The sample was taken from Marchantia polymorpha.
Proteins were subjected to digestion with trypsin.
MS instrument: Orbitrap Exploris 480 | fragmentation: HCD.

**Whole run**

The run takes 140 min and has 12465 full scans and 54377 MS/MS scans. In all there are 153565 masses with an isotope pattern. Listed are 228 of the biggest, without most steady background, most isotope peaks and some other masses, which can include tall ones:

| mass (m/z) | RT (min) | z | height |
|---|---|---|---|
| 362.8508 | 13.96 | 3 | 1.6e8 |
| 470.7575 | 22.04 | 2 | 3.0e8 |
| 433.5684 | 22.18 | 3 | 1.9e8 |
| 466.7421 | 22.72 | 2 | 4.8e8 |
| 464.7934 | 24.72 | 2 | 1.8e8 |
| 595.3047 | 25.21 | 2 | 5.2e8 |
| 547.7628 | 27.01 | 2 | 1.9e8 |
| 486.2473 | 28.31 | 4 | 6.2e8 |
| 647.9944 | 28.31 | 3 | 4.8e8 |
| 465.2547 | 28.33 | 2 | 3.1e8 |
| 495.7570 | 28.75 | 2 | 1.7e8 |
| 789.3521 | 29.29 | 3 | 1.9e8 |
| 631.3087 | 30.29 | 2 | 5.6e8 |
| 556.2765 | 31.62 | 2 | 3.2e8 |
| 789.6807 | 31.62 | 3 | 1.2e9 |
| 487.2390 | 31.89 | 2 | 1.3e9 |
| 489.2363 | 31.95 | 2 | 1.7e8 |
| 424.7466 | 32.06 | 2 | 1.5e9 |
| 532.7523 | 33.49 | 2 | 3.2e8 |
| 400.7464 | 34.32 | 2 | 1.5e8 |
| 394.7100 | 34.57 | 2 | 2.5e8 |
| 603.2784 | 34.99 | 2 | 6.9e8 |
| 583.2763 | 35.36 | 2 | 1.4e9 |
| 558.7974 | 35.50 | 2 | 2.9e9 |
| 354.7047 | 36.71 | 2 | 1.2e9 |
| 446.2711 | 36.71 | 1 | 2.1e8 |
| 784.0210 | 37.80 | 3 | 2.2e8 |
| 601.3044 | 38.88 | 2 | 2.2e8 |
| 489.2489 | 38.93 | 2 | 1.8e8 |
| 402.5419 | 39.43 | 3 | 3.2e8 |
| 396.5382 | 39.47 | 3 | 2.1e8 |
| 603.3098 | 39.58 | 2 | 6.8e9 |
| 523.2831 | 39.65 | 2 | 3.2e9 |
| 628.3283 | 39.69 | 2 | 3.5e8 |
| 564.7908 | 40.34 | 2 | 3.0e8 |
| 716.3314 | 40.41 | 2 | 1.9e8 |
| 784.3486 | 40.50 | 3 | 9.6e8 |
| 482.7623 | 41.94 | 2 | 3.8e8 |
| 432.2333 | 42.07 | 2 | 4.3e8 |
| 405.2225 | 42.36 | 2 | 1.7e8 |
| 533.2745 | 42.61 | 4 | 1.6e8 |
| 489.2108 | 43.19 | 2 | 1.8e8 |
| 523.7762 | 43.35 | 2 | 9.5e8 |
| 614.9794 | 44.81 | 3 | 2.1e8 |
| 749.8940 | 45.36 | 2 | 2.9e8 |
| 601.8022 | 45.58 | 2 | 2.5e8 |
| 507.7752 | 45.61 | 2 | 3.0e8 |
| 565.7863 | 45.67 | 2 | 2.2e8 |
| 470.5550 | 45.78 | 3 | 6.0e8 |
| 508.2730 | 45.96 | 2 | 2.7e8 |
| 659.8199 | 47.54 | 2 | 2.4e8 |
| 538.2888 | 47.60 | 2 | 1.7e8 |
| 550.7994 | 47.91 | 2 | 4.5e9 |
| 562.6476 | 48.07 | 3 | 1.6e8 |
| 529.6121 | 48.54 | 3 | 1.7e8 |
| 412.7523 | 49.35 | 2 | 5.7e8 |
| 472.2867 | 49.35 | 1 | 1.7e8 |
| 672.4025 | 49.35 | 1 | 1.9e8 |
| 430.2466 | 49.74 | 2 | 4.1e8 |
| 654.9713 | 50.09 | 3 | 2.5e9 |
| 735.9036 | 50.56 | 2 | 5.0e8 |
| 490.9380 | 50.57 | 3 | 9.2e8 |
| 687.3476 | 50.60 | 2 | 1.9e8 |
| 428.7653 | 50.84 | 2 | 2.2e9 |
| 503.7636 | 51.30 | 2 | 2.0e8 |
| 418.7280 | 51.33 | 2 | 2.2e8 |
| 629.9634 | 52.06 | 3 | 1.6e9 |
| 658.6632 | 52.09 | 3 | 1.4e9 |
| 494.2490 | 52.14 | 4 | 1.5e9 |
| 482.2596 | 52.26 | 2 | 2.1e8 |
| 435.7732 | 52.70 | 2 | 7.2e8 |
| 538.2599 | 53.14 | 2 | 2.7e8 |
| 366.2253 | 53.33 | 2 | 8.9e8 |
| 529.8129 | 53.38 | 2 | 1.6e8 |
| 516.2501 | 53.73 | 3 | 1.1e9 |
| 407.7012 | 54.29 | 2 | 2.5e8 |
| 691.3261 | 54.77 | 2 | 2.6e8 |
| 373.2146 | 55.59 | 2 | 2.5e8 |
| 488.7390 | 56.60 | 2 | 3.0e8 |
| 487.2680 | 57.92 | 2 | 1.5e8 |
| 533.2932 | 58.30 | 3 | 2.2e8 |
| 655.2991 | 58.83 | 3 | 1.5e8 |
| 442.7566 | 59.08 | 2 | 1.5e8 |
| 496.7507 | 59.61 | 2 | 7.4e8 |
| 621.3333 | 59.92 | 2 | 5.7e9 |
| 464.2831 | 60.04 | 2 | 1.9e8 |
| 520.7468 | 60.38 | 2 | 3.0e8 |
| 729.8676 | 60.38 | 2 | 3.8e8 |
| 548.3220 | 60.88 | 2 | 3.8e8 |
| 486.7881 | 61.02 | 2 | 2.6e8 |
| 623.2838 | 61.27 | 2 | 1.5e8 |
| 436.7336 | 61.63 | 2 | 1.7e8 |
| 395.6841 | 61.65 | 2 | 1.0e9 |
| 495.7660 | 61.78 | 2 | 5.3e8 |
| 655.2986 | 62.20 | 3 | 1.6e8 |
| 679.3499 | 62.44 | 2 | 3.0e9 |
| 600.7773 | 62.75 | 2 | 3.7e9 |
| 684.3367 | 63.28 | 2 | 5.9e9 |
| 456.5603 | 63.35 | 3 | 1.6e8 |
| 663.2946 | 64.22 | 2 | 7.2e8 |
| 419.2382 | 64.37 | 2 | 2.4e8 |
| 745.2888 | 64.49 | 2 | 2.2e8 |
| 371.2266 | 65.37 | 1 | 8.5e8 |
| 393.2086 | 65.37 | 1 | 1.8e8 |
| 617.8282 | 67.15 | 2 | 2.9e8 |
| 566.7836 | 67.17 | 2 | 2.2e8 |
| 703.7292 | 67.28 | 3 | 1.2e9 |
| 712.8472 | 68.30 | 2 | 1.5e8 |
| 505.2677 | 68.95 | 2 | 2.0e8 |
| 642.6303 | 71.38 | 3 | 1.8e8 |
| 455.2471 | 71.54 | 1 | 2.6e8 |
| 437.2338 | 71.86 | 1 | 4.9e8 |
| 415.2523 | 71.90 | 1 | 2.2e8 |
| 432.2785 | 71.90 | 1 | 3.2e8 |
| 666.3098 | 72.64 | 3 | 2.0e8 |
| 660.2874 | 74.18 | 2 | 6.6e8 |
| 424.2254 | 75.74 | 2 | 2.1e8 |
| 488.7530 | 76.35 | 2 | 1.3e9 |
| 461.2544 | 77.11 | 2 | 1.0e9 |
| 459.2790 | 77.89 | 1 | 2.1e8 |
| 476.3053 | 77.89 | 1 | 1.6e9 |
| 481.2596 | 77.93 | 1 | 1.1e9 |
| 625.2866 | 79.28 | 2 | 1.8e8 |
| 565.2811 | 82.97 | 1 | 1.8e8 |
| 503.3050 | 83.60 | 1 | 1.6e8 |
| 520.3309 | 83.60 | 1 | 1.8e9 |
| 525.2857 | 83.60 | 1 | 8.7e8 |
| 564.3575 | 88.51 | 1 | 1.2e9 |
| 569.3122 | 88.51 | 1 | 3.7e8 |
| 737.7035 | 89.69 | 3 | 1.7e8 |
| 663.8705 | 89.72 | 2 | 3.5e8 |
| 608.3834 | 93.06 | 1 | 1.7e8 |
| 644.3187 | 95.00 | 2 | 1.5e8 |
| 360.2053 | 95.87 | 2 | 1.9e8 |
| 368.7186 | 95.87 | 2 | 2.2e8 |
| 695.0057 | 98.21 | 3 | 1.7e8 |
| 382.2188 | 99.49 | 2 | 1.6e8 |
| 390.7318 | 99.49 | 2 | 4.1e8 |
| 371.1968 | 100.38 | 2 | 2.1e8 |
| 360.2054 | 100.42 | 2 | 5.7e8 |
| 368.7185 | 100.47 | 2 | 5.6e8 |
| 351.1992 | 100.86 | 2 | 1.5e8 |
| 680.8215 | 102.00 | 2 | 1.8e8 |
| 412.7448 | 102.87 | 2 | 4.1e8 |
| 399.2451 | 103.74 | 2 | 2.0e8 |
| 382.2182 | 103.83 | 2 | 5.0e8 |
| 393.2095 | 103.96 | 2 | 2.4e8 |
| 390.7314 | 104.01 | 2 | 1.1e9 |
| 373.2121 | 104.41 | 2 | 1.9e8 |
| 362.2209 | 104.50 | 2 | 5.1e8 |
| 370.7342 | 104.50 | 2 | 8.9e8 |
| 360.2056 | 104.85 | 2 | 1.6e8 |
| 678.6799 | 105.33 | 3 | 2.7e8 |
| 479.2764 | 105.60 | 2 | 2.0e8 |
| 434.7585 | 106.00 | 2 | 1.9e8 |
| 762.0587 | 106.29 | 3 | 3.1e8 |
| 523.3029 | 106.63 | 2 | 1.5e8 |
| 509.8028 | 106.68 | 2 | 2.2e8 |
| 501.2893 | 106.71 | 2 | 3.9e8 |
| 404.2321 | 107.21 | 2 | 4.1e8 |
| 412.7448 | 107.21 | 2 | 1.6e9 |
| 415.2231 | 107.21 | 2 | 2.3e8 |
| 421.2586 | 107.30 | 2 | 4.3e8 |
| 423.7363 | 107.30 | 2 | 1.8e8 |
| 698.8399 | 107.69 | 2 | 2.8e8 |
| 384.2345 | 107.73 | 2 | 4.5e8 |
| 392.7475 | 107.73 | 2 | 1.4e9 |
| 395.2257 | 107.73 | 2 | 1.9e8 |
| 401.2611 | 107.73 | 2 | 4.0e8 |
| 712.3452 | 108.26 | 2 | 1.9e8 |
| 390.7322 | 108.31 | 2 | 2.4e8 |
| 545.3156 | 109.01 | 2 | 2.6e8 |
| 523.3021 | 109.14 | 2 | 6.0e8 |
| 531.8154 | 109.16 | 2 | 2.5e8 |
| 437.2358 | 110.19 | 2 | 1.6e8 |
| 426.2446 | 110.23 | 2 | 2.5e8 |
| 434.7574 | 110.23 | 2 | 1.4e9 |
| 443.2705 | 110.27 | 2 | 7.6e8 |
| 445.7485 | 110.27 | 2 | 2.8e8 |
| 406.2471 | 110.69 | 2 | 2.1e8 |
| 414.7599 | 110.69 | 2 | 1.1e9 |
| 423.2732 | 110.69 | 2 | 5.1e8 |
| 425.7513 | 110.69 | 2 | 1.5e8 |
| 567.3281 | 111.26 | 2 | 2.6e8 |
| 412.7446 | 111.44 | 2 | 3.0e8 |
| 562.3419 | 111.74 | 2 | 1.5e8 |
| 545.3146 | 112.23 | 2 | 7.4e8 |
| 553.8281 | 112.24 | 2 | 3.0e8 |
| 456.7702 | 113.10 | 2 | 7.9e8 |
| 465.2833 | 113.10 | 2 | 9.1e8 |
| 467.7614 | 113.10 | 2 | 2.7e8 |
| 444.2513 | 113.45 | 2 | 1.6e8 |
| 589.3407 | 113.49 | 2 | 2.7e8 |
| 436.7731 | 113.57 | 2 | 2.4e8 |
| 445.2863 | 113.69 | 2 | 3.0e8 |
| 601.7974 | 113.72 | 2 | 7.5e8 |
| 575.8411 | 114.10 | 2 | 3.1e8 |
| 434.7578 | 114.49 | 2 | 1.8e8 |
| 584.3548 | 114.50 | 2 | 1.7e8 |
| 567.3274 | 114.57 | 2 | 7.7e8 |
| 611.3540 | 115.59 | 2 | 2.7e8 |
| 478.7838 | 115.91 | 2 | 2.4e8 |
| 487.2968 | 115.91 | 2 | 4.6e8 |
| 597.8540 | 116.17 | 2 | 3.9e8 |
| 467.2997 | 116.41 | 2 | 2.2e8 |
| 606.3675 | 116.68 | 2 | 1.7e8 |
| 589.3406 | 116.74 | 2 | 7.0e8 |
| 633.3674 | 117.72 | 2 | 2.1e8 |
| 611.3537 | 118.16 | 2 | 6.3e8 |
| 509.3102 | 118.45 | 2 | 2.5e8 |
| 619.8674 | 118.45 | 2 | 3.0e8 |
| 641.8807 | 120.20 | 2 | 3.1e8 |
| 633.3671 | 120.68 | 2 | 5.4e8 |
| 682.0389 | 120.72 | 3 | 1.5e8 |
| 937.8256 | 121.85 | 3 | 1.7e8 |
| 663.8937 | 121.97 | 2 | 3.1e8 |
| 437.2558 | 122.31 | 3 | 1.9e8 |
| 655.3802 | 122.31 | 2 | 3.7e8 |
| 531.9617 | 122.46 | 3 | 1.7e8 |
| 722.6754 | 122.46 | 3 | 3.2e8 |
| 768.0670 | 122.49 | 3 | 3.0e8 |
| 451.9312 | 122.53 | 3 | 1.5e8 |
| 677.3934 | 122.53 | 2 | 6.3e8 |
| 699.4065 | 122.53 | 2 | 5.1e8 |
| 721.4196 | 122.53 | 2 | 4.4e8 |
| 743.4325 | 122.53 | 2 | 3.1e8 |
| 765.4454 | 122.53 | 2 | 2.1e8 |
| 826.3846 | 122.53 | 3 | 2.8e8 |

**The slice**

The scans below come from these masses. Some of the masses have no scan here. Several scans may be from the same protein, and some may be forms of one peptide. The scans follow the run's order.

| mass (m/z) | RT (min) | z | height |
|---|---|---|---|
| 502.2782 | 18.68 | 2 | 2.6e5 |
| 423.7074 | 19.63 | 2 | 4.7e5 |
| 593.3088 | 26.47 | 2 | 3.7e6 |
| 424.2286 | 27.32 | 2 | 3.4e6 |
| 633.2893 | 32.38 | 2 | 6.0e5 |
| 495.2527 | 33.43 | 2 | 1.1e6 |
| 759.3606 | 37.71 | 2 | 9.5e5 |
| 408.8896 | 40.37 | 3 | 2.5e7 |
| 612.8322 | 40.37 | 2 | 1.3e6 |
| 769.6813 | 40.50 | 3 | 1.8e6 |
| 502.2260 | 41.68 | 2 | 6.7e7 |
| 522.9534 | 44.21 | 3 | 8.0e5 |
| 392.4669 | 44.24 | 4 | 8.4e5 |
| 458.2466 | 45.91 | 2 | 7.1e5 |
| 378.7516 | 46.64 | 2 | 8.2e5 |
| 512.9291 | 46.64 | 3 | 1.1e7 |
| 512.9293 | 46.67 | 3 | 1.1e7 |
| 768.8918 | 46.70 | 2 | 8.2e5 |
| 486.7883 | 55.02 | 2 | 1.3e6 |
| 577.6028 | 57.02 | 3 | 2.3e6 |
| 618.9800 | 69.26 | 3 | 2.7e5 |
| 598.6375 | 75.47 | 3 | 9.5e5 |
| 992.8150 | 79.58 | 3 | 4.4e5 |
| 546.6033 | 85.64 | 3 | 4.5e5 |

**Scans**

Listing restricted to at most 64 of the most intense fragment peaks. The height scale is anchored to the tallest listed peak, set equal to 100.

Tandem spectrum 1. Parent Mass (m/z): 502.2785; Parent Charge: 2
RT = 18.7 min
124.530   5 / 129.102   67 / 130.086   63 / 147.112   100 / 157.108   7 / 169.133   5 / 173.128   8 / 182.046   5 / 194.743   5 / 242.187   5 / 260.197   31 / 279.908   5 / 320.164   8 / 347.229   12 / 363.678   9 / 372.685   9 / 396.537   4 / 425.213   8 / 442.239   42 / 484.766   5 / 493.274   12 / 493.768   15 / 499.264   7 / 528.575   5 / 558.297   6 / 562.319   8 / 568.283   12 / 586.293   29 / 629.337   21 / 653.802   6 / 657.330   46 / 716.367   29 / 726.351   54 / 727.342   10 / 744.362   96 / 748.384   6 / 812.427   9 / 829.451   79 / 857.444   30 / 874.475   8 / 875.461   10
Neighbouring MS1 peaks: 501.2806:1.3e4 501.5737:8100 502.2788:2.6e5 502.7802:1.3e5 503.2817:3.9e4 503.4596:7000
Leading candidate: RVADGSASLK
Match confidence: near certain, 99%
Matched peaks: 129.102 y1-H2O; 130.086 y1-NH3; 147.112 y1; 242.187 y2-H2O; 260.197 y2; 320.164 b7-H2O++; 347.229 y3; 363.678 b8-H2O++; 372.685 b8++; 425.213 b4-NH3; 442.239 b4; 493.274 precursor-H2O++; 493.768 precursor-NH3++; 499.264 b5; 558.297 a6; 562.319 y6; 568.283 b6-H2O; 586.293 b6; 629.337 a7; 657.330 b7; 716.367 a8; 726.351 b8-H2O; 727.342 b8-NH3; 744.362 b8; 748.384 y8; 829.451 a9; 857.444 b9

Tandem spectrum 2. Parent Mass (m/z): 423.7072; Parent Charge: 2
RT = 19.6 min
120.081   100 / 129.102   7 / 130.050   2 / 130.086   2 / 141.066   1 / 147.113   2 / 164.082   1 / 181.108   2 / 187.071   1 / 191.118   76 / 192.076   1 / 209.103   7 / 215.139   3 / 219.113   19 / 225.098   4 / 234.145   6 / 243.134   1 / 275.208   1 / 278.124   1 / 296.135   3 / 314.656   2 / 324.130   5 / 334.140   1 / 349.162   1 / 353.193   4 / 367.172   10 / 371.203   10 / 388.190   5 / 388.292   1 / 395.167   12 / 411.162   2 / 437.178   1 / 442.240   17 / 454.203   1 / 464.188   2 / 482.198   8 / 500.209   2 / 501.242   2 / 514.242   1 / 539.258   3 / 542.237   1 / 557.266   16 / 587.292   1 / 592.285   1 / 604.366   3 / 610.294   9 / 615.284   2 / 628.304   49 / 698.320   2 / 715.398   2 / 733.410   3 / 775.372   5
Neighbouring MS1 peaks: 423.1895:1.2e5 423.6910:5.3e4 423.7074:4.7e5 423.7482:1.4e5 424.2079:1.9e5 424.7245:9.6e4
Leading candidate: AFADAHSK
Match confidence: near certain, 99%
Matched peaks: 120.081 immonium F; 129.102 y1-H2O; 130.086 y1-NH3; 147.113 y1; 181.108 int(AH-CO); 187.071 int(AD); 191.118 a2; 209.103 int(AH); 219.113 b2; 225.098 int(HS); 234.145 y2; 278.124 int(AHS-H2O); 296.135 int(AHS); 314.656 y6++; 324.130 int(DAH); 334.140 int(FAD); 353.193 y3-H2O; 371.203 y3; 388.190 y7++; 395.167 int(ADAH); 411.162 int(DAHS); 442.240 y4; 539.258 y5-H2O; 557.266 y5; 610.294 y6-H2O; 628.304 y6; 775.372 y7

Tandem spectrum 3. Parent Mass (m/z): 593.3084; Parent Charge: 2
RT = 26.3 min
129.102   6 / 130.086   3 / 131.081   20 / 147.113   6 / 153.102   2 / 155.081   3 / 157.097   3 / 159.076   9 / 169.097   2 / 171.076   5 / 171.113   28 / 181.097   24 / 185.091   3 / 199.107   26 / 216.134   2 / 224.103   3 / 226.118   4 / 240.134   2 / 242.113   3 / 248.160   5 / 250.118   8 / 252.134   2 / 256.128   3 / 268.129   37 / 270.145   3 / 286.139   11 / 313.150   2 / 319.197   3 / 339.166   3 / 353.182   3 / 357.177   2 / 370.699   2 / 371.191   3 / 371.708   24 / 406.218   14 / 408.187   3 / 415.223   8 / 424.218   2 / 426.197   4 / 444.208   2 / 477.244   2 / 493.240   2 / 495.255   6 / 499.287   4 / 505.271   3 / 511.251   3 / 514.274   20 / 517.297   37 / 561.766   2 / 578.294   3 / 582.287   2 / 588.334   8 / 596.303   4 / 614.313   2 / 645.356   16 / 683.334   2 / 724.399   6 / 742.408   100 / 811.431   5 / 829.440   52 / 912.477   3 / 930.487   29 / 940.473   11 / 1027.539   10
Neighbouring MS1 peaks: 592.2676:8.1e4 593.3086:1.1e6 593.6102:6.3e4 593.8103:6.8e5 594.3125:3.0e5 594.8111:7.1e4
Leading candidate: SAPTSPGAPTATK
Match confidence: near certain, 99%
Matched peaks: 129.102 y1-H2O; 130.086 y1-NH3; 131.081 a2; 147.113 y1; 155.081 int(PG); 157.097 int(SP-CO); 159.076 b2; 169.097 int(AP); 171.113 int(PT-CO); 181.097 int(PT-H2O); 185.091 int(SP); 199.107 int(PT); 224.103 int(SPG-H2O); 226.118 int(PGA); 242.113 int(SPG); 248.160 y2; 252.134 int(APT-H2O); 256.128 b3; 268.129 int(PTS-H2O); 270.145 int(APT); 286.139 int(PTS); 313.150 int(SPGA); 319.197 y3; 339.166 b4-H2O; 357.177 b4; 371.191 int(PTAT); 371.708 y8++; 406.218 y9-H2O++; 415.223 y9++; 424.218 int(PGAPT); 426.197 b5-H2O; 444.208 b5; 495.255 int(PGAPTA); 499.287 y5-H2O; 505.271 y11-H2O++; 511.251 int(PTSPGA); 514.274 y11++; 517.297 y5; 588.334 y6; 645.356 y7; 724.399 y8-H2O; 742.408 y8; 811.431 y9-H2O; 829.440 y9; 912.477 y10-H2O; 930.487 y10; 1027.539 y11

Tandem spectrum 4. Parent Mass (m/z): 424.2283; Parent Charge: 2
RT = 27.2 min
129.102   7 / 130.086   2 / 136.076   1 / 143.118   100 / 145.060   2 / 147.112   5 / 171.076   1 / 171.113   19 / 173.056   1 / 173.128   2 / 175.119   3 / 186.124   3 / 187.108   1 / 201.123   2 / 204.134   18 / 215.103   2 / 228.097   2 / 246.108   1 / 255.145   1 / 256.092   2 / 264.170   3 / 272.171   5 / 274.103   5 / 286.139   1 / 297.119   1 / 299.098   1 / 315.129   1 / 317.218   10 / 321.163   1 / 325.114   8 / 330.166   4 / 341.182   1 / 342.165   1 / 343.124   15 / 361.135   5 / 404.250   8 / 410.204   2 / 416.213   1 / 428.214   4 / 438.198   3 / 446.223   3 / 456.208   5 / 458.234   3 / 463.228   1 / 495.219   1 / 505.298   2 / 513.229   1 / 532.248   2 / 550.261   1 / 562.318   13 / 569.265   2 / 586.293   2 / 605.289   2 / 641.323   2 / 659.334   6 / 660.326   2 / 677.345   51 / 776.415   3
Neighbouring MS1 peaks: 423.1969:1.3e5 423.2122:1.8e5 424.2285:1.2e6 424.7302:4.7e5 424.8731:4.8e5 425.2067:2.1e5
Compared with scan 1, the neutral mass is about 156.10 Da lighter. The peaks in common include scan 1's y1 and y6. Moved by the same mass: that scan's b4 to 286.139 (b3 here).
Leading candidate: VADGSASLK
Match confidence: very likely, 90%
Matched peaks: 129.102 y1-H2O; 130.086 y1-NH3; 143.118 a2; 145.060 int(GS); 147.112 y1; 171.113 b2; 173.056 int(DG); 201.123 y4-NH3++; 228.097 int(SAS-H2O); 246.108 int(SAS); 286.139 b3; 505.298 y5; 562.318 y6; 659.334 y7-H2O; 677.345 y7

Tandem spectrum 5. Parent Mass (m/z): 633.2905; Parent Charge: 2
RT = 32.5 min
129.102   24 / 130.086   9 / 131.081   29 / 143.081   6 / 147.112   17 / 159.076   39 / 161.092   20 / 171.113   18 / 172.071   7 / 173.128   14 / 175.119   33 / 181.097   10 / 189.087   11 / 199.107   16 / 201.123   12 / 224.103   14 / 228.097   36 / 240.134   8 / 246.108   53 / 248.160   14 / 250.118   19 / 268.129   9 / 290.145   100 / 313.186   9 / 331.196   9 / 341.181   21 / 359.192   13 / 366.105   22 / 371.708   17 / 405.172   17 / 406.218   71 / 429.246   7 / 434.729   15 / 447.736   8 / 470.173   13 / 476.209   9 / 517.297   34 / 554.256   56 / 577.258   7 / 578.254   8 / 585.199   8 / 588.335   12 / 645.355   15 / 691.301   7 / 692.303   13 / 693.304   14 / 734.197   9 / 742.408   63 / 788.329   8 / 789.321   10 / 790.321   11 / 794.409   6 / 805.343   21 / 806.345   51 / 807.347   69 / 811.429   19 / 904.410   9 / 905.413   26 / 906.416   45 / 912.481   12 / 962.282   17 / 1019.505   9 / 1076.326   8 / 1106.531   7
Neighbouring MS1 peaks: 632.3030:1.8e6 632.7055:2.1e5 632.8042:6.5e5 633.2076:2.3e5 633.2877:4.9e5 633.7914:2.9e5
Relative to scan 3, the neutral mass is about 79.96 Da heavier. Recurring here: scan 3's b2, y1, y2, y5, y6, y7, y8 and y8++. Moved by the same mass, divided by the ion's charge: that scan's y11++ to 554.256.
Leading candidate: SAPTS(ph)PGAPTATK
Match confidence: near certain, 98%
Matched peaks: 129.102 y1-H2O; 130.086 y1-NH3; 131.081 a2; 147.112 y1; 159.076 b2; 248.160 y2; 341.181 int(APTA); 366.105 int(PTS(ph)); 371.708 y8++; 406.218 y9-H3PO4++; 517.297 y5; 554.256 y11++; 588.335 y6; 645.355 y7; 742.408 y8; 811.429 y9-H3PO4; 912.481 y10-H3PO4

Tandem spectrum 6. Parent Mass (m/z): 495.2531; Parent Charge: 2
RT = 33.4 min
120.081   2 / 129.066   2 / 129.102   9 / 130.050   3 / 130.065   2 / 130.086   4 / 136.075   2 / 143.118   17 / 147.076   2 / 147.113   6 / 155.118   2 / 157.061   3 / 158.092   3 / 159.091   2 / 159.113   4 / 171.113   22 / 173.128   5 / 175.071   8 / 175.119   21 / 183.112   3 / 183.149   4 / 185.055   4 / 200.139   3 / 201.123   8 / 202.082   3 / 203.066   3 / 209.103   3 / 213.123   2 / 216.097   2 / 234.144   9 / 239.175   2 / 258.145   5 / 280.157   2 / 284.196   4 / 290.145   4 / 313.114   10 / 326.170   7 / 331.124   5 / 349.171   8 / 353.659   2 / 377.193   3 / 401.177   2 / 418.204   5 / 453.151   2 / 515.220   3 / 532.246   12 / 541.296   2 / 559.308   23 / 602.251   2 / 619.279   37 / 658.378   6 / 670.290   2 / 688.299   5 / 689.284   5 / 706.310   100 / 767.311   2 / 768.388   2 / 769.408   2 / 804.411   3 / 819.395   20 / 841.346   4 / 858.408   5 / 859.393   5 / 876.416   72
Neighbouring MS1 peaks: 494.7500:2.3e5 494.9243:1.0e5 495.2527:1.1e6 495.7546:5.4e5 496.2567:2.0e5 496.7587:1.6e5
Leading candidate: LGLSSNQDR
Match confidence: near certain, 99%
Matched peaks: 143.118 a2; 147.076 int(SS-CO); 157.061 int(SS-H2O); 158.092 y1-NH3; 171.113 b2; 173.128 int(LS-CO); 175.071 int(SS); 175.119 y1; 183.112 int(LS-H2O); 201.123 int(LS); 202.082 int(SN); 258.145 int(GLS); 284.196 b3; 290.145 y2; 353.659 y6++; 401.177 y3-NH3; 418.204 y3; 515.220 y4-NH3; 532.246 y4; 602.251 y5-NH3; 619.279 y5; 688.299 y6-H2O; 689.284 y6-NH3; 706.310 y6; 819.395 y7; 858.408 y8-H2O; 859.393 y8-NH3; 876.416 y8
Probable second peptide in the scan: DSQVPIDSK (2+, m/z 494.75): 147.113 y1; 203.066 b2; 234.144 y2; 331.124 b3; 349.171 y3; 559.308 y5; 658.378 y6

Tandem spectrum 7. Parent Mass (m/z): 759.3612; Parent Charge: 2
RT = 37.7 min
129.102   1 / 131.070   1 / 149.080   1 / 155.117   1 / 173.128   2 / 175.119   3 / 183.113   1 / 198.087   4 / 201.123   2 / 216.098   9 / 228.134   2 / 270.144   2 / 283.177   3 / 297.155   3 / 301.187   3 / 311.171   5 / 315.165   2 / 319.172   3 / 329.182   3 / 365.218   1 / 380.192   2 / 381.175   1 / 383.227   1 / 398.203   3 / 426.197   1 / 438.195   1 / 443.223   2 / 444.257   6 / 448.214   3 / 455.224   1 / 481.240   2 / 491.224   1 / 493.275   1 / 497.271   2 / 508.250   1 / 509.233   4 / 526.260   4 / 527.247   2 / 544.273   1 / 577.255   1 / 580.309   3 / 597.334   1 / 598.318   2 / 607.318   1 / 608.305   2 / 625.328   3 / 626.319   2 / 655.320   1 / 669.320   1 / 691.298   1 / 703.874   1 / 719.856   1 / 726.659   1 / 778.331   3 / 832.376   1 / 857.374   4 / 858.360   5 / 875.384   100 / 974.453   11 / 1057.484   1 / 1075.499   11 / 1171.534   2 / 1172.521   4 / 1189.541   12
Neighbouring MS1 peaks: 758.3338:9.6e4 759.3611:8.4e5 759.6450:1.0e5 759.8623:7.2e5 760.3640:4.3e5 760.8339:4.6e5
Leading candidate: AGSLNTVPSNEEGSR
Match confidence: near certain, 99%
Matched peaks: 173.128 int(SL-CO); 175.119 y1; 183.113 int(SL-H2O); 198.087 b3-H2O; 201.123 int(SL); 216.098 b3; 228.134 int(LN); 297.155 int(SLN-H2O); 301.187 a4; 311.171 b4-H2O; 315.165 int(SLN); 319.172 y3; 329.182 b4; 398.203 int(VPSN); 426.197 b5-NH3; 438.195 y8++; 443.223 b5; 448.214 y4; 526.260 b6-H2O; 527.247 b6-NH3; 544.273 b6; 577.255 y5; 625.328 b7-H2O; 626.319 b7-NH3; 691.298 y6; 778.331 y7; 857.374 y8-H2O; 858.360 y8-NH3; 875.384 y8; 974.453 y9; 1057.484 y10-H2O; 1075.499 y10; 1171.534 y11-H2O; 1172.521 y11-NH3; 1189.541 y11

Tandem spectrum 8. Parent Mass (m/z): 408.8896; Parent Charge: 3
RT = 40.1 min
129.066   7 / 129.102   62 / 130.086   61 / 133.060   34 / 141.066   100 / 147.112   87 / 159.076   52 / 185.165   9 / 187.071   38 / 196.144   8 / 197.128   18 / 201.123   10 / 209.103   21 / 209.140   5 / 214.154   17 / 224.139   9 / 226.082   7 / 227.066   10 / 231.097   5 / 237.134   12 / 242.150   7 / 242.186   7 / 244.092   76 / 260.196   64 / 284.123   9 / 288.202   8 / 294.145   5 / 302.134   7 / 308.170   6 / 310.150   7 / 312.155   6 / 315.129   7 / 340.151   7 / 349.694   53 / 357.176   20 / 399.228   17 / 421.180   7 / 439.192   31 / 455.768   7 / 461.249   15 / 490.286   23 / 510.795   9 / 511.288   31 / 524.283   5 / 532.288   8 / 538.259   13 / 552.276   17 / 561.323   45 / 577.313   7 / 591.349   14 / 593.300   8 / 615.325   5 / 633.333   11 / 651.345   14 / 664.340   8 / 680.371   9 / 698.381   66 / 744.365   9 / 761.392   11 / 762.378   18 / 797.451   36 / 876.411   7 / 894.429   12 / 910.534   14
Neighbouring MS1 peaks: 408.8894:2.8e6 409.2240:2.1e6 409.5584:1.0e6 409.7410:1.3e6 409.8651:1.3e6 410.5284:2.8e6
Leading candidate: ADQLVHATEIK
Match confidence: near certain, 99%
Matched peaks: 129.102 y1-H2O; 130.086 y1-NH3; 147.112 y1; 159.076 a2; 187.071 b2; 209.103 int(HA); 214.154 int(QL-CO); 231.097 int(TE); 237.134 y4-NH3++; 242.150 int(QL); 242.186 y2-H2O; 244.092 int(DQ); 260.196 y2; 284.123 int(ATE-H2O); 302.134 int(ATE); 308.170 int(VHA); 310.150 int(HAT); 315.129 b3; 349.694 y6++; 357.176 int(DQL); 399.228 y7++; 439.192 int(HATE); 455.768 y8++; 490.286 y4; 510.795 y9-H2O++; 511.288 y9-NH3++; 561.323 y5; 577.313 y10++; 664.340 b6; 680.371 y6-H2O; 698.381 y6; 797.451 y7; 910.534 y8

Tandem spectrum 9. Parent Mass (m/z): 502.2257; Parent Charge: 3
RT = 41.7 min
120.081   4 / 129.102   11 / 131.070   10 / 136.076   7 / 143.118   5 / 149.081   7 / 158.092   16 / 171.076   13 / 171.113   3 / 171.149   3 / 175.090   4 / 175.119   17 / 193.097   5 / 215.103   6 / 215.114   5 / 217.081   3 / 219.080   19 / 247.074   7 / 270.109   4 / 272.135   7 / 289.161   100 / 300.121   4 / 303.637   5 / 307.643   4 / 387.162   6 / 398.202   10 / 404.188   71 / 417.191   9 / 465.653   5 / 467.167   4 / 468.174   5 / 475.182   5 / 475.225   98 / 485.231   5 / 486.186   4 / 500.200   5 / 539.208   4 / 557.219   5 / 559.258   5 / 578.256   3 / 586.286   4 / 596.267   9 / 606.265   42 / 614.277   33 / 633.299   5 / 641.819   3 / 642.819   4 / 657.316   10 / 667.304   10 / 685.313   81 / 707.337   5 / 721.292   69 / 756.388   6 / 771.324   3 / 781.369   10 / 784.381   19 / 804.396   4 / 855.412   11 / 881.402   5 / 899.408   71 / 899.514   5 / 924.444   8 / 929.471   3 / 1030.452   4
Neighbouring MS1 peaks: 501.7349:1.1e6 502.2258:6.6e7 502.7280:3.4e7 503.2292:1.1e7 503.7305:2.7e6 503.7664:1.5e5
Leading candidate: KGPDSEAVDMADGGR
Match confidence: near certain, 99%
Matched peaks: 143.118 int(AV-CO); 158.092 y1-NH3; 171.113 int(AV); 175.119 y1; 215.103 int(VD); 215.114 y2-NH3; 217.081 int(SE); 219.080 int(DM-CO); 247.074 int(DM); 270.109 int(GPD); 272.135 y3-NH3; 289.161 y3; 300.121 int(PDS); 303.637 y6++; 307.643 b6++; 387.162 y4-NH3; 398.202 b4; 404.188 y4; 475.225 y5; 485.231 b5; 500.200 int(PDSEA); 596.267 b6-H2O; 606.265 y6; 614.277 b6; 657.316 a7; 667.304 b7-H2O; 685.313 b7; 721.292 y7; 756.388 a8; 784.381 b8; 881.402 b9-H2O; 899.408 b9; 1030.452 b10

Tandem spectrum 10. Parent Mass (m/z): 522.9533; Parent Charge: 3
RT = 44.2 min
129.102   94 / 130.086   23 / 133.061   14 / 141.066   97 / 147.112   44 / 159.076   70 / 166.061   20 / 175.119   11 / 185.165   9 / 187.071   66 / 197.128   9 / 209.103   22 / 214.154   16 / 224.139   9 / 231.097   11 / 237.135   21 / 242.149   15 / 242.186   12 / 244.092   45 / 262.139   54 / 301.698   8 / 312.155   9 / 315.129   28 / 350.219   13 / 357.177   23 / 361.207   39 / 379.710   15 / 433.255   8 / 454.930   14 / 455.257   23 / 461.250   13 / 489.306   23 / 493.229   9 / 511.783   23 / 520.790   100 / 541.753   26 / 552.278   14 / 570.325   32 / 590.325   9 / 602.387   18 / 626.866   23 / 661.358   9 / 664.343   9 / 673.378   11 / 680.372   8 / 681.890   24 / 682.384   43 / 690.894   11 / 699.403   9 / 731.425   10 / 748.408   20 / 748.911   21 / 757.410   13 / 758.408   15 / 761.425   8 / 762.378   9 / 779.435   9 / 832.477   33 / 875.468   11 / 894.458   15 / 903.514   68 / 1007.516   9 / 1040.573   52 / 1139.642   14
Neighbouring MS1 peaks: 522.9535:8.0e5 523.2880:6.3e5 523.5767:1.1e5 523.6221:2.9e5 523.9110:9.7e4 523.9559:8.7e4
Relative to scan 8, this peptide measures about 342.19 Da heavier. The peaks in common include that scan's b2, b3, b6 and y1. Moved by the same mass, divided by the ion's charge: scan 8's y2 to 602.387 (y5 here), y4 to 832.477 (y7 here), y5 to 903.514 (y8 here), y6 to 1040.573 (y9 here), y6++ to 520.790 (y9++ here).
Leading candidate: ADQLVHATEIKVDK
Match confidence: near certain, 99%
Matched peaks: 129.102 y1-H2O; 130.086 y1-NH3; 147.112 y1; 159.076 a2; 187.071 b2; 209.103 int(HA); 214.154 int(QL-CO); 231.097 int(TE); 237.135 int(VH); 242.149 int(QL); 242.186 int(IK); 244.092 int(DQ); 262.139 y2; 301.698 y5++; 315.129 b3; 350.219 int(LVH); 357.177 int(DQL); 361.207 y3; 489.306 y4; 511.783 y9-H2O++; 520.790 y9++; 570.325 y10++; 602.387 y5; 626.866 y11++; 664.343 b6; 681.890 y12-H2O++; 682.384 y12-NH3++; 690.894 y12++; 731.425 y6; 748.408 y13++; 748.911 y13++ iso1; 832.477 y7; 903.514 y8; 1040.573 y9; 1139.642 y10

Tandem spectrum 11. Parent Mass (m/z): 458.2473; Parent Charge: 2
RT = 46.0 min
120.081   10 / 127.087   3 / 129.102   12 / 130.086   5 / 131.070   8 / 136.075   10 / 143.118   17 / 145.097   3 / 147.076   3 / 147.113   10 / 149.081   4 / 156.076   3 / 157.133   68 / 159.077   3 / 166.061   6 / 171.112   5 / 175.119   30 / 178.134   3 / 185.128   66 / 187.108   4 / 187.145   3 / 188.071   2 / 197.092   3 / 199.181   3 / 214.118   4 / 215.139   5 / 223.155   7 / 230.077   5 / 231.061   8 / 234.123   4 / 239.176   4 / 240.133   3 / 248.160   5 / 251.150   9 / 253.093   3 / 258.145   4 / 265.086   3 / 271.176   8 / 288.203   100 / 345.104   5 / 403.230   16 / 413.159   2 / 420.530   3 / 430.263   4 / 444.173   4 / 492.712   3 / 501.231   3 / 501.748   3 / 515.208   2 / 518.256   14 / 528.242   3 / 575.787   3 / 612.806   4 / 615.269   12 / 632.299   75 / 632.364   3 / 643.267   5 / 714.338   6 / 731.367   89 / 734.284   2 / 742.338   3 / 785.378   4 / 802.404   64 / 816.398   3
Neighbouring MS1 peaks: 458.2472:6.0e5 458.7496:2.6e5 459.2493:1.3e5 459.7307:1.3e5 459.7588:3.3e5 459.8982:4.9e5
Leading candidate: LAVNDDIR
Match confidence: near certain, 99%
Matched peaks: 143.118 int(AV-CO); 157.133 a2; 171.112 int(AV); 175.119 y1; 185.128 b2; 214.118 int(VN); 230.077 int(ND); 231.061 int(DD); 271.176 y2-NH3; 288.203 y2; 345.104 int(NDD); 403.230 y3; 444.173 int(VNDD); 501.231 y4-NH3; 518.256 y4; 615.269 y5-NH3; 632.299 y5; 714.338 y6-NH3; 731.367 y6; 785.378 y7-NH3; 802.404 y7

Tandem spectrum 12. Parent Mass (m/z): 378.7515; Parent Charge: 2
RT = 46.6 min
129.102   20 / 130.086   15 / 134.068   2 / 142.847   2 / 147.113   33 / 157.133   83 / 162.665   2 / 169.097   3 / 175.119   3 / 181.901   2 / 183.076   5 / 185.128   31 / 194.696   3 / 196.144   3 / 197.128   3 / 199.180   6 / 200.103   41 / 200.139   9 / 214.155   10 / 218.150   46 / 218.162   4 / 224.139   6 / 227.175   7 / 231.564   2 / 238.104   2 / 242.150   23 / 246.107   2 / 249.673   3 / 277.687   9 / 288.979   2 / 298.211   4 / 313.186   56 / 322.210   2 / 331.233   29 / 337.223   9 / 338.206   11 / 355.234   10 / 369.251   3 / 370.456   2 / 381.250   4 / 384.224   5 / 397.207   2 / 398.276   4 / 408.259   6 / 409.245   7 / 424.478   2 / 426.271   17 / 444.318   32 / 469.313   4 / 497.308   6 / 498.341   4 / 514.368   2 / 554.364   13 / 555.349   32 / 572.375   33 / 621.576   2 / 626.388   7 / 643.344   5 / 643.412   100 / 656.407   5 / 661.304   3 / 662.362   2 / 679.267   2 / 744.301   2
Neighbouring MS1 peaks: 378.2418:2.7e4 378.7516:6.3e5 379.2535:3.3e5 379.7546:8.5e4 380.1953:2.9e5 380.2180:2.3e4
Leading candidate: LAQLLAK
Match confidence: near certain, 99%
Matched peaks: 129.102 y1-H2O; 130.086 y1-NH3; 147.113 y1; 157.133 a2; 185.128 b2; 199.180 int(LL-CO); 200.103 int(AQ); 200.139 y2-H2O; 214.155 int(QL-CO); 218.150 y2; 227.175 int(LL); 242.150 int(QL); 298.211 int(LLA); 313.186 b3; 322.210 y6++; 331.233 y3; 355.234 int(QLL); 398.276 a4; 408.259 b4-H2O; 409.245 b4-NH3; 426.271 b4; 444.318 y4; 555.349 y5-NH3; 572.375 y5; 626.388 y6-NH3; 643.412 y6

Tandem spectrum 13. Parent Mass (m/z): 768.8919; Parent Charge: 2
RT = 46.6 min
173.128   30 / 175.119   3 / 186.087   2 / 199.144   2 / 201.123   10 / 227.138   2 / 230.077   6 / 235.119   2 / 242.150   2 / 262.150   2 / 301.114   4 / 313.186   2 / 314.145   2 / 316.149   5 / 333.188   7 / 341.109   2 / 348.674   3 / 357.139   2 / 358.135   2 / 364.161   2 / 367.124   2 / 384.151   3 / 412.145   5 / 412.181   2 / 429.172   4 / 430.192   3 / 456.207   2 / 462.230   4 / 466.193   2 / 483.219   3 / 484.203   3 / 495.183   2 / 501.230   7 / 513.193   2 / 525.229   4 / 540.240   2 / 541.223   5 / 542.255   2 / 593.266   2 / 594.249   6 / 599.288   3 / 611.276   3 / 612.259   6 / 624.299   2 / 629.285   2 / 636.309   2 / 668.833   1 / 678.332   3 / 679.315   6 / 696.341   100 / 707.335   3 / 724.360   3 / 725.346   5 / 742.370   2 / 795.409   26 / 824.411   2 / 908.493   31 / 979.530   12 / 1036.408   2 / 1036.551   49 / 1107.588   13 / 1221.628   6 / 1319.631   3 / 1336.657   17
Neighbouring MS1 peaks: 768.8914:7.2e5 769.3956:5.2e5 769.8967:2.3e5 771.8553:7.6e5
Leading candidate: TVDNAGALVPHEASR
Match confidence: near certain, 99%
Matched peaks: 173.128 a2; 175.119 y1; 186.087 int(NA); 201.123 b2; 230.077 int(DN); 235.119 int(PH); 242.150 int(GAL); 262.150 y2; 301.114 int(DNA); 313.186 int(AGAL); 314.145 int(NAGA); 316.149 b3; 333.188 y3; 358.135 int(DNAG); 364.161 int(PHE); 412.181 b4-H2O; 430.192 b4; 462.230 y4; 483.219 b5-H2O; 484.203 b5-NH3; 501.230 b5; 540.240 b6-H2O; 541.223 b6-NH3; 599.288 y5; 611.276 b7-H2O; 612.259 b7-NH3; 629.285 b7; 668.833 y13++; 678.332 y6-H2O; 679.315 y6-NH3; 696.341 y6; 724.360 b8-H2O; 725.346 b8-NH3; 742.370 b8; 795.409 y7; 824.411 b9-NH3; 908.493 y8; 979.530 y9; 1036.551 y10; 1107.588 y11; 1221.628 y12; 1319.631 y13-NH3; 1336.657 y13

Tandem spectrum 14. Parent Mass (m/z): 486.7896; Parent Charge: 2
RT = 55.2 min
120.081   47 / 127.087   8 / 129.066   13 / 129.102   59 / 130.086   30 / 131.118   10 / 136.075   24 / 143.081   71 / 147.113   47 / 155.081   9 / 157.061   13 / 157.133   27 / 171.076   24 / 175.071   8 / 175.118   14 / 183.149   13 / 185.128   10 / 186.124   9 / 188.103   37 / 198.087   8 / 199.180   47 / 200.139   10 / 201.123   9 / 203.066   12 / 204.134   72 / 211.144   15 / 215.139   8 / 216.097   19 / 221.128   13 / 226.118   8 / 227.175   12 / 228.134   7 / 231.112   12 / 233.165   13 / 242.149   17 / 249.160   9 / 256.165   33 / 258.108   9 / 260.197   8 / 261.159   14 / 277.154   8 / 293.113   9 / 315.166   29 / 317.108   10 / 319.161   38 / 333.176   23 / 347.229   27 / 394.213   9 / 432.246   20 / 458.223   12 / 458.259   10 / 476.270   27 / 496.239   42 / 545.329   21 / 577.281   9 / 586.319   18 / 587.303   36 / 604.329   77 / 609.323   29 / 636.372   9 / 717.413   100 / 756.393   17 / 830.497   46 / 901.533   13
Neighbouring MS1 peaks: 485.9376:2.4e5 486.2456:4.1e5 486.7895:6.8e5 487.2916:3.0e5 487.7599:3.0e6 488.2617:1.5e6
Leading candidate: AALIQESLK
Match confidence: near certain, 99%
Matched peaks: 129.102 y1-H2O; 130.086 y1-NH3; 143.081 b2; 147.113 y1; 256.165 b3; 260.197 y2; 347.229 y3; 458.223 int(IQES); 458.259 y4-H2O; 476.270 y4; 586.319 y5-H2O; 587.303 y5-NH3; 604.329 y5; 609.323 b6-NH3; 717.413 y6; 830.497 y7; 901.533 y8

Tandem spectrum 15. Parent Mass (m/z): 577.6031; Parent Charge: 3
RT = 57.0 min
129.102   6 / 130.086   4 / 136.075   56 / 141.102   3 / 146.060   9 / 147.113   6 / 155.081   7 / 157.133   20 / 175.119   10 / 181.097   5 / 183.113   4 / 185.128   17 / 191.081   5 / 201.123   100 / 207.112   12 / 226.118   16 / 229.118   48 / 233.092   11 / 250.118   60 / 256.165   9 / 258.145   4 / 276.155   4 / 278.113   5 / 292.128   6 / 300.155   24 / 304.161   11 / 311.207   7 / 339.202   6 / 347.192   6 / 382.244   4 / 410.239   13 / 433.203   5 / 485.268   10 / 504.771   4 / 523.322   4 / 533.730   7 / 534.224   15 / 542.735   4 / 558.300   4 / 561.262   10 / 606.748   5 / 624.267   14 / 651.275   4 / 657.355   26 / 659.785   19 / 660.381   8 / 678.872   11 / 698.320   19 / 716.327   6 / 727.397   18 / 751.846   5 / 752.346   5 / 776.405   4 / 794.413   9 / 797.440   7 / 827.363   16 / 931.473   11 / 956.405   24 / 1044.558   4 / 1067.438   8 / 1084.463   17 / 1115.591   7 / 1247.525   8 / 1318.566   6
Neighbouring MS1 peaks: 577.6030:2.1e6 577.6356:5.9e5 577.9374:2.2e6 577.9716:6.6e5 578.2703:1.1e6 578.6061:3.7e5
Leading candidate: DLALAYQEEHQEER
Match confidence: near certain, 99%
Matched peaks: 136.075 immonium Y; 157.133 int(LA-CO); 175.119 y1; 185.128 int(LA); 201.123 a2; 229.118 b2; 256.165 int(ALA); 292.128 int(YQ); 300.155 b3; 304.161 y2; 433.203 y3; 533.730 y8-H2O++; 534.224 y8-NH3++; 542.735 y8++; 561.262 y4; 624.267 y9++; 651.275 y10-NH3++; 659.785 y10++; 698.320 y5; 716.327 y11++; 751.846 y12++; 752.346 y12++ iso1; 827.363 y6; 956.405 y7; 1067.438 y8-NH3; 1084.463 y8; 1247.525 y9; 1318.566 y10

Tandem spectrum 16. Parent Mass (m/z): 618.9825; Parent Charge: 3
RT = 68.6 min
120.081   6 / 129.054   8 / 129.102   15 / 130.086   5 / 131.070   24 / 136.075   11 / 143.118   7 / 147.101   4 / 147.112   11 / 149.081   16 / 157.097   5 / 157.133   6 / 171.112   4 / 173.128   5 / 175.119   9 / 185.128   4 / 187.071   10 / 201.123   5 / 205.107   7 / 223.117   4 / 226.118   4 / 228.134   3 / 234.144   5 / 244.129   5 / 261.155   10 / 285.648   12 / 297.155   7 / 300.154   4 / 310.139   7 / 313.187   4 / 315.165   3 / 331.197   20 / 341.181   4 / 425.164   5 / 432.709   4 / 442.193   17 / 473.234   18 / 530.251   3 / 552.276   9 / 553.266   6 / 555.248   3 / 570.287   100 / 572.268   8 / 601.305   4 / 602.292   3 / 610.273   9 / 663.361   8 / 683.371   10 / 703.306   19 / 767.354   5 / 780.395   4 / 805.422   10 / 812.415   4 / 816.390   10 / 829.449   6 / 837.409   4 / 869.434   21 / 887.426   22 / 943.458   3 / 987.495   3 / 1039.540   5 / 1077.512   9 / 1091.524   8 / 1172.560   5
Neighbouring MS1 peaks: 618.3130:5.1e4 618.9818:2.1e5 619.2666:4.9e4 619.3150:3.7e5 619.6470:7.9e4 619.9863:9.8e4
Leading candidate: DKAEQMIAVGELPPDNK
Match confidence: very likely, 90%
Matched peaks: 129.102 y1-H2O; 130.086 y1-NH3; 143.118 int(AV-CO); 147.112 y1; 149.081 b3-H2O++; 157.097 int(VG); 157.133 int(IA-CO); 171.112 int(AV); 185.128 int(IA); 187.071 int(GE); 226.118 b2-H2O; 228.134 int(AVG); 244.129 b2; 261.155 y2; 285.648 y5++; 297.155 b3-H2O; 300.154 int(GEL); 310.139 int(PPD); 315.165 b3; 473.234 y4; 552.276 y5-H2O; 553.266 y5-NH3; 570.287 y5; 572.268 b5; 683.371 y6; 703.306 b6; 812.415 y7; 816.390 b7; 869.434 y8; 887.426 b8; 1039.540 y10; 1172.560 b11

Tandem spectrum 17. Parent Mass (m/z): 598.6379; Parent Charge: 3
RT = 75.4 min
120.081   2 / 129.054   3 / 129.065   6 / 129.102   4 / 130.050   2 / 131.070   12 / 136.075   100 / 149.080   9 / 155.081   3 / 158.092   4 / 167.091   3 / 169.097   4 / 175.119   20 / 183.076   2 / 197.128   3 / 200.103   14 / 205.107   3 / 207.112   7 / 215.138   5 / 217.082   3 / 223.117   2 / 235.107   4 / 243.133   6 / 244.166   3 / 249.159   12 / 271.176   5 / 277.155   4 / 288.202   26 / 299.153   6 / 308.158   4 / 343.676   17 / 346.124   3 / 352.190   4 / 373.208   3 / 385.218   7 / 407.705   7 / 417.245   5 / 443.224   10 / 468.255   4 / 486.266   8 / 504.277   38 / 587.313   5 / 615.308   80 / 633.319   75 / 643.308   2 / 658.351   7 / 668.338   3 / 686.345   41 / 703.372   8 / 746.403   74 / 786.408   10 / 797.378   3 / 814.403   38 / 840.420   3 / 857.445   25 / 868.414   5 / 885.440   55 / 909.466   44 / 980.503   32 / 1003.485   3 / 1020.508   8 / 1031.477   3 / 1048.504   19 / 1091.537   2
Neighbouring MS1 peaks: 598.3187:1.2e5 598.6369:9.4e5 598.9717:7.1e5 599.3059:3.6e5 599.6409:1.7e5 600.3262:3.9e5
Leading candidate: RVETEAQAYLESEIR
Match confidence: near certain, 99%
Matched peaks: 120.081 b2-NH3++; 136.075 immonium Y; 158.092 y1-NH3; 175.119 y1; 200.103 int(AQ); 207.112 int(AY-CO); 215.138 int(LE-CO); 217.082 int(ES); 235.107 int(AY); 243.133 int(LE); 249.159 int(YL-CO); 271.176 y2-NH3; 277.155 int(YL); 288.202 y2; 299.153 b5-H2O++; 308.158 b5++; 343.676 b6++; 346.124 int(ESE); 385.218 b3; 407.705 b7++; 417.245 y3; 443.224 b8++; 468.255 b4-H2O; 486.266 b4; 504.277 y4; 587.313 a5; 615.308 b5; 633.319 y5; 658.351 a6; 668.338 b6-H2O; 686.345 b6; 746.403 y6; 786.408 a7; 797.378 b7-NH3; 814.403 b7; 857.445 a8; 868.414 b8-NH3; 885.440 b8; 909.466 y7; 980.503 y8; 1020.508 a9; 1031.477 b9-NH3; 1048.504 b9; 1091.537 y9-NH3

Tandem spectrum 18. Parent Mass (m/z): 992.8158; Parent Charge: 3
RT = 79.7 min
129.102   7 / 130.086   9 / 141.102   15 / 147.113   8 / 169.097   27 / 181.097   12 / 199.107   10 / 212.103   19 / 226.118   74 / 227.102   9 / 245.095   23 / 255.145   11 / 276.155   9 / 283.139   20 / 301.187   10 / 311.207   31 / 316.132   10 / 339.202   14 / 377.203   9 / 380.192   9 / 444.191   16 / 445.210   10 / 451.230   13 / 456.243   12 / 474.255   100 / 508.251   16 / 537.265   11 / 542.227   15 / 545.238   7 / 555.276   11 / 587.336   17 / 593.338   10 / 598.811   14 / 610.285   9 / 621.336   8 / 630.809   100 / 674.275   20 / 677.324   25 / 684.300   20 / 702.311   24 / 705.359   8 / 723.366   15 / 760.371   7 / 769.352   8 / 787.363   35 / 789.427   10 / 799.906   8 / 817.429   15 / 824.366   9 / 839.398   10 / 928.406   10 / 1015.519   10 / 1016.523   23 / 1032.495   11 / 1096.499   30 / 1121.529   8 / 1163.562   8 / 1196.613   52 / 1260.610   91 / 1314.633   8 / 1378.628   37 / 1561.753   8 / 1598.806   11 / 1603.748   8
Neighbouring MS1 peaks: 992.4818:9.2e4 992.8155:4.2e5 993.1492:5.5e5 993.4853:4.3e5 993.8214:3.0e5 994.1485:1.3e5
Leading candidate: EGAPTVM(ox)PEPAPGGAPAGIPM(ox)AQTEIPTEK
Match confidence: near certain, 99%
Matched peaks: 129.102 y1-H2O; 130.086 y1-NH3; 141.102 int(AP-CO); 147.113 y1; 169.097 int(AP); 181.097 int(PT-H2O); 199.107 int(PT); 212.103 int(PGG); 226.118 int(GAP); 227.102 int(PE); 245.095 int(M(ox)P); 276.155 y2; 283.139 int(APGG); 316.132 int(PM(ox)A); 339.202 int(PAGI); 377.203 y3; 380.192 int(PAPGG); 444.191 int(PM(ox)AQ); 445.210 int(PTVM(ox)); 451.230 int(PAPGGA); 456.243 y4-H2O; 474.255 y4; 537.265 b6-H2O; 545.238 int(PM(ox)AQT); 555.276 b6; 587.336 y5; 598.811 y11-CH4SO++; 630.809 y11++; 684.300 b7-H2O; 702.311 b7; 799.906 y15++; 817.429 y7; 928.406 b9; 1016.523 y9; 1032.495 b11-CH4SO; 1096.499 b11; 1163.562 y10; 1196.613 y11-CH4SO; 1260.610 y11; 1314.633 b15-CH4SO; 1378.628 b15; 1598.806 y15; 1603.748 b18

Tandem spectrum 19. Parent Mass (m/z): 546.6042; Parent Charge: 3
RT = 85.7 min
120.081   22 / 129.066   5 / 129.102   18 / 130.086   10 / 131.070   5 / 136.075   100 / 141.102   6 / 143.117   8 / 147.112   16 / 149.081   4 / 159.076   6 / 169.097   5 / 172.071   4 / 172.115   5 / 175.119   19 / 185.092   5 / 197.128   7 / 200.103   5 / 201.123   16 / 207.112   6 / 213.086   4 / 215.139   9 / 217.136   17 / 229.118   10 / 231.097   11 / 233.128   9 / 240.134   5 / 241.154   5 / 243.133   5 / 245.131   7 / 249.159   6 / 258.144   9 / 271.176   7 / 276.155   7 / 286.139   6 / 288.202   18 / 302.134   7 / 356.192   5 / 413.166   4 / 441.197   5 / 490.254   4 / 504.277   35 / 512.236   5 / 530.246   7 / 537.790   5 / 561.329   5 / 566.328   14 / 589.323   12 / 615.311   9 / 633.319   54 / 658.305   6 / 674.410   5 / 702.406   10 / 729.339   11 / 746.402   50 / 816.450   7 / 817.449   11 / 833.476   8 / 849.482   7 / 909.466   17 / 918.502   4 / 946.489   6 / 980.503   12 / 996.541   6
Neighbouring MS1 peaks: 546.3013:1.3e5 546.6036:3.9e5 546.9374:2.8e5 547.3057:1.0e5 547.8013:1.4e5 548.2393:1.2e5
Relative to scan 17, the neutral mass is about 156.10 Da lighter. Recurring here: scan 17's y1, y2, y4, y5, y6, y7 and y8. Shifted by that mass: scan 17's b3 to 229.118 (b2 here), b6 to 530.246 (b5 here), b7 to 658.305 (b6 here), b8 to 729.339 (b7 here).
Leading candidate: VETEAQAYLESEIR
Match confidence: near certain, 99%
Matched peaks: 136.075 immonium Y; 175.119 y1; 200.103 int(AQ); 201.123 a2; 213.086 int(ET-H2O); 215.139 int(LE-CO); 229.118 b2; 231.097 int(ET); 243.133 int(LE); 271.176 y2-NH3; 288.202 y2; 302.134 int(TEA); 441.197 b4-H2O; 504.277 y4; 512.236 b5-H2O; 530.246 b5; 615.311 y5-H2O; 633.319 y5; 658.305 b6; 729.339 b7; 746.402 y6; 909.466 y7; 980.503 y8

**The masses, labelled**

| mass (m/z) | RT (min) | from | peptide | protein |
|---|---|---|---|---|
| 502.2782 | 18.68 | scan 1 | RVADGSASLK | Uncharacterized protein (A0A176VZT5) |
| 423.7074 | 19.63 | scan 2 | AFADAHSK | Uncharacterized protein (A0A176VQR3) |
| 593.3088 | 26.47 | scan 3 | SAPTSPGAPTATK | Uncharacterized protein (A0A176VQR3) |
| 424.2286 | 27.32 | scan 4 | VADGSASLK | Uncharacterized protein (A0A176VZT5) |
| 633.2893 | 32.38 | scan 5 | SAPTS(ph)PGAPTATK | Uncharacterized protein (A0A176VQR3) |
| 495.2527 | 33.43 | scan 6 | LGLSSNQDR | C-terminal of Roc (COR) domain-containing protein (A0A679E1S7) |
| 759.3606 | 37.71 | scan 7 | AGSLNTVPSNEEGSR | Uncharacterized protein (A0A176VZT5) |
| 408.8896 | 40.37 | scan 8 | ADQLVHATEIK | Uncharacterized protein (A0A176VQR3) |
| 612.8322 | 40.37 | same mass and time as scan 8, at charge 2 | ADQLVHATEIK | Uncharacterized protein (A0A176VQR3) |
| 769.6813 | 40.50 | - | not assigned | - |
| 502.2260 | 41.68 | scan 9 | KGPDSEAVDMADGGR | Vacuolar protein 8 (A0A176VVL9) |
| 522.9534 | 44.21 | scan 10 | ADQLVHATEIKVDK | Uncharacterized protein (A0A176VQR3) |
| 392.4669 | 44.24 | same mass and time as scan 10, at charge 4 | ADQLVHATEIKVDK | Uncharacterized protein (A0A176VQR3) |
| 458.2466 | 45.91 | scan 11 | LAVNDDIR | Vacuolar protein 8 (A0A176VVL9) |
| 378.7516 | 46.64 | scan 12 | LAQLLAK | Vacuolar protein 8 (A0A176VVL9) |
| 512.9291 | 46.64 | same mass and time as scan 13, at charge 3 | TVDNAGALVPHEASR | Uncharacterized protein (A0A176VQR3) |
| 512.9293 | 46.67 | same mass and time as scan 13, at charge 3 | TVDNAGALVPHEASR | Uncharacterized protein (A0A176VQR3) |
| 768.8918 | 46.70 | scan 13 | TVDNAGALVPHEASR | Uncharacterized protein (A0A176VQR3) |
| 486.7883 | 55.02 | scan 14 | AALIQESLK | a variant or close relative of C-terminal of Roc (COR) domain-containing protein (A0A679E1S7) |
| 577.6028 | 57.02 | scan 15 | DLALAYQEEHQEER | Vacuolar protein 8 (A0A176VVL9) |
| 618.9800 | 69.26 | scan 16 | DKAEQMIAVGELPPDNK | Uncharacterized protein (A0A176VQR3) |
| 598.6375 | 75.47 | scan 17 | RVETEAQAYLESEIR | Uncharacterized protein (A0A176VQR3) |
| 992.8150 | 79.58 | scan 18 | EGAPTVM(ox)PEPAPGGAPAGIPM(ox)AQTEIPTEK | Uncharacterized protein (A0A176VQR3) |
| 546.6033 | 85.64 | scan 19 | VETEAQAYLESEIR | Uncharacterized protein (A0A176VQR3) |

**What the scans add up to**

- Scans 1, 4 and 7: 3 peptides of Uncharacterized protein (AXG93_3040s1360, A0A176VZT5). These scans cover residues 322-336 and 352-361 of its 401 residues.
- Scans 2, 3, 5, 8, 10, 13, 16, 17, 18 and 19: 9 peptides of Uncharacterized protein (AXG93_531s1140, A0A176VQR3). These scans cover residues 27-84, 102-124, 159-172 and 223-239 of its 254 residues.
- Scans 6 and 14: 2 peptides of C-terminal of Roc (COR) domain-containing protein (Mp_zg00970, A0A679E1S7) or of its close relatives.
- Scans 9, 11, 12 and 15: 4 peptides of Vacuolar protein 8 (AXG93_4242s1210, A0A176VVL9). These scans cover residues 212-240, 746-752 and 769-776 of its 1081 residues.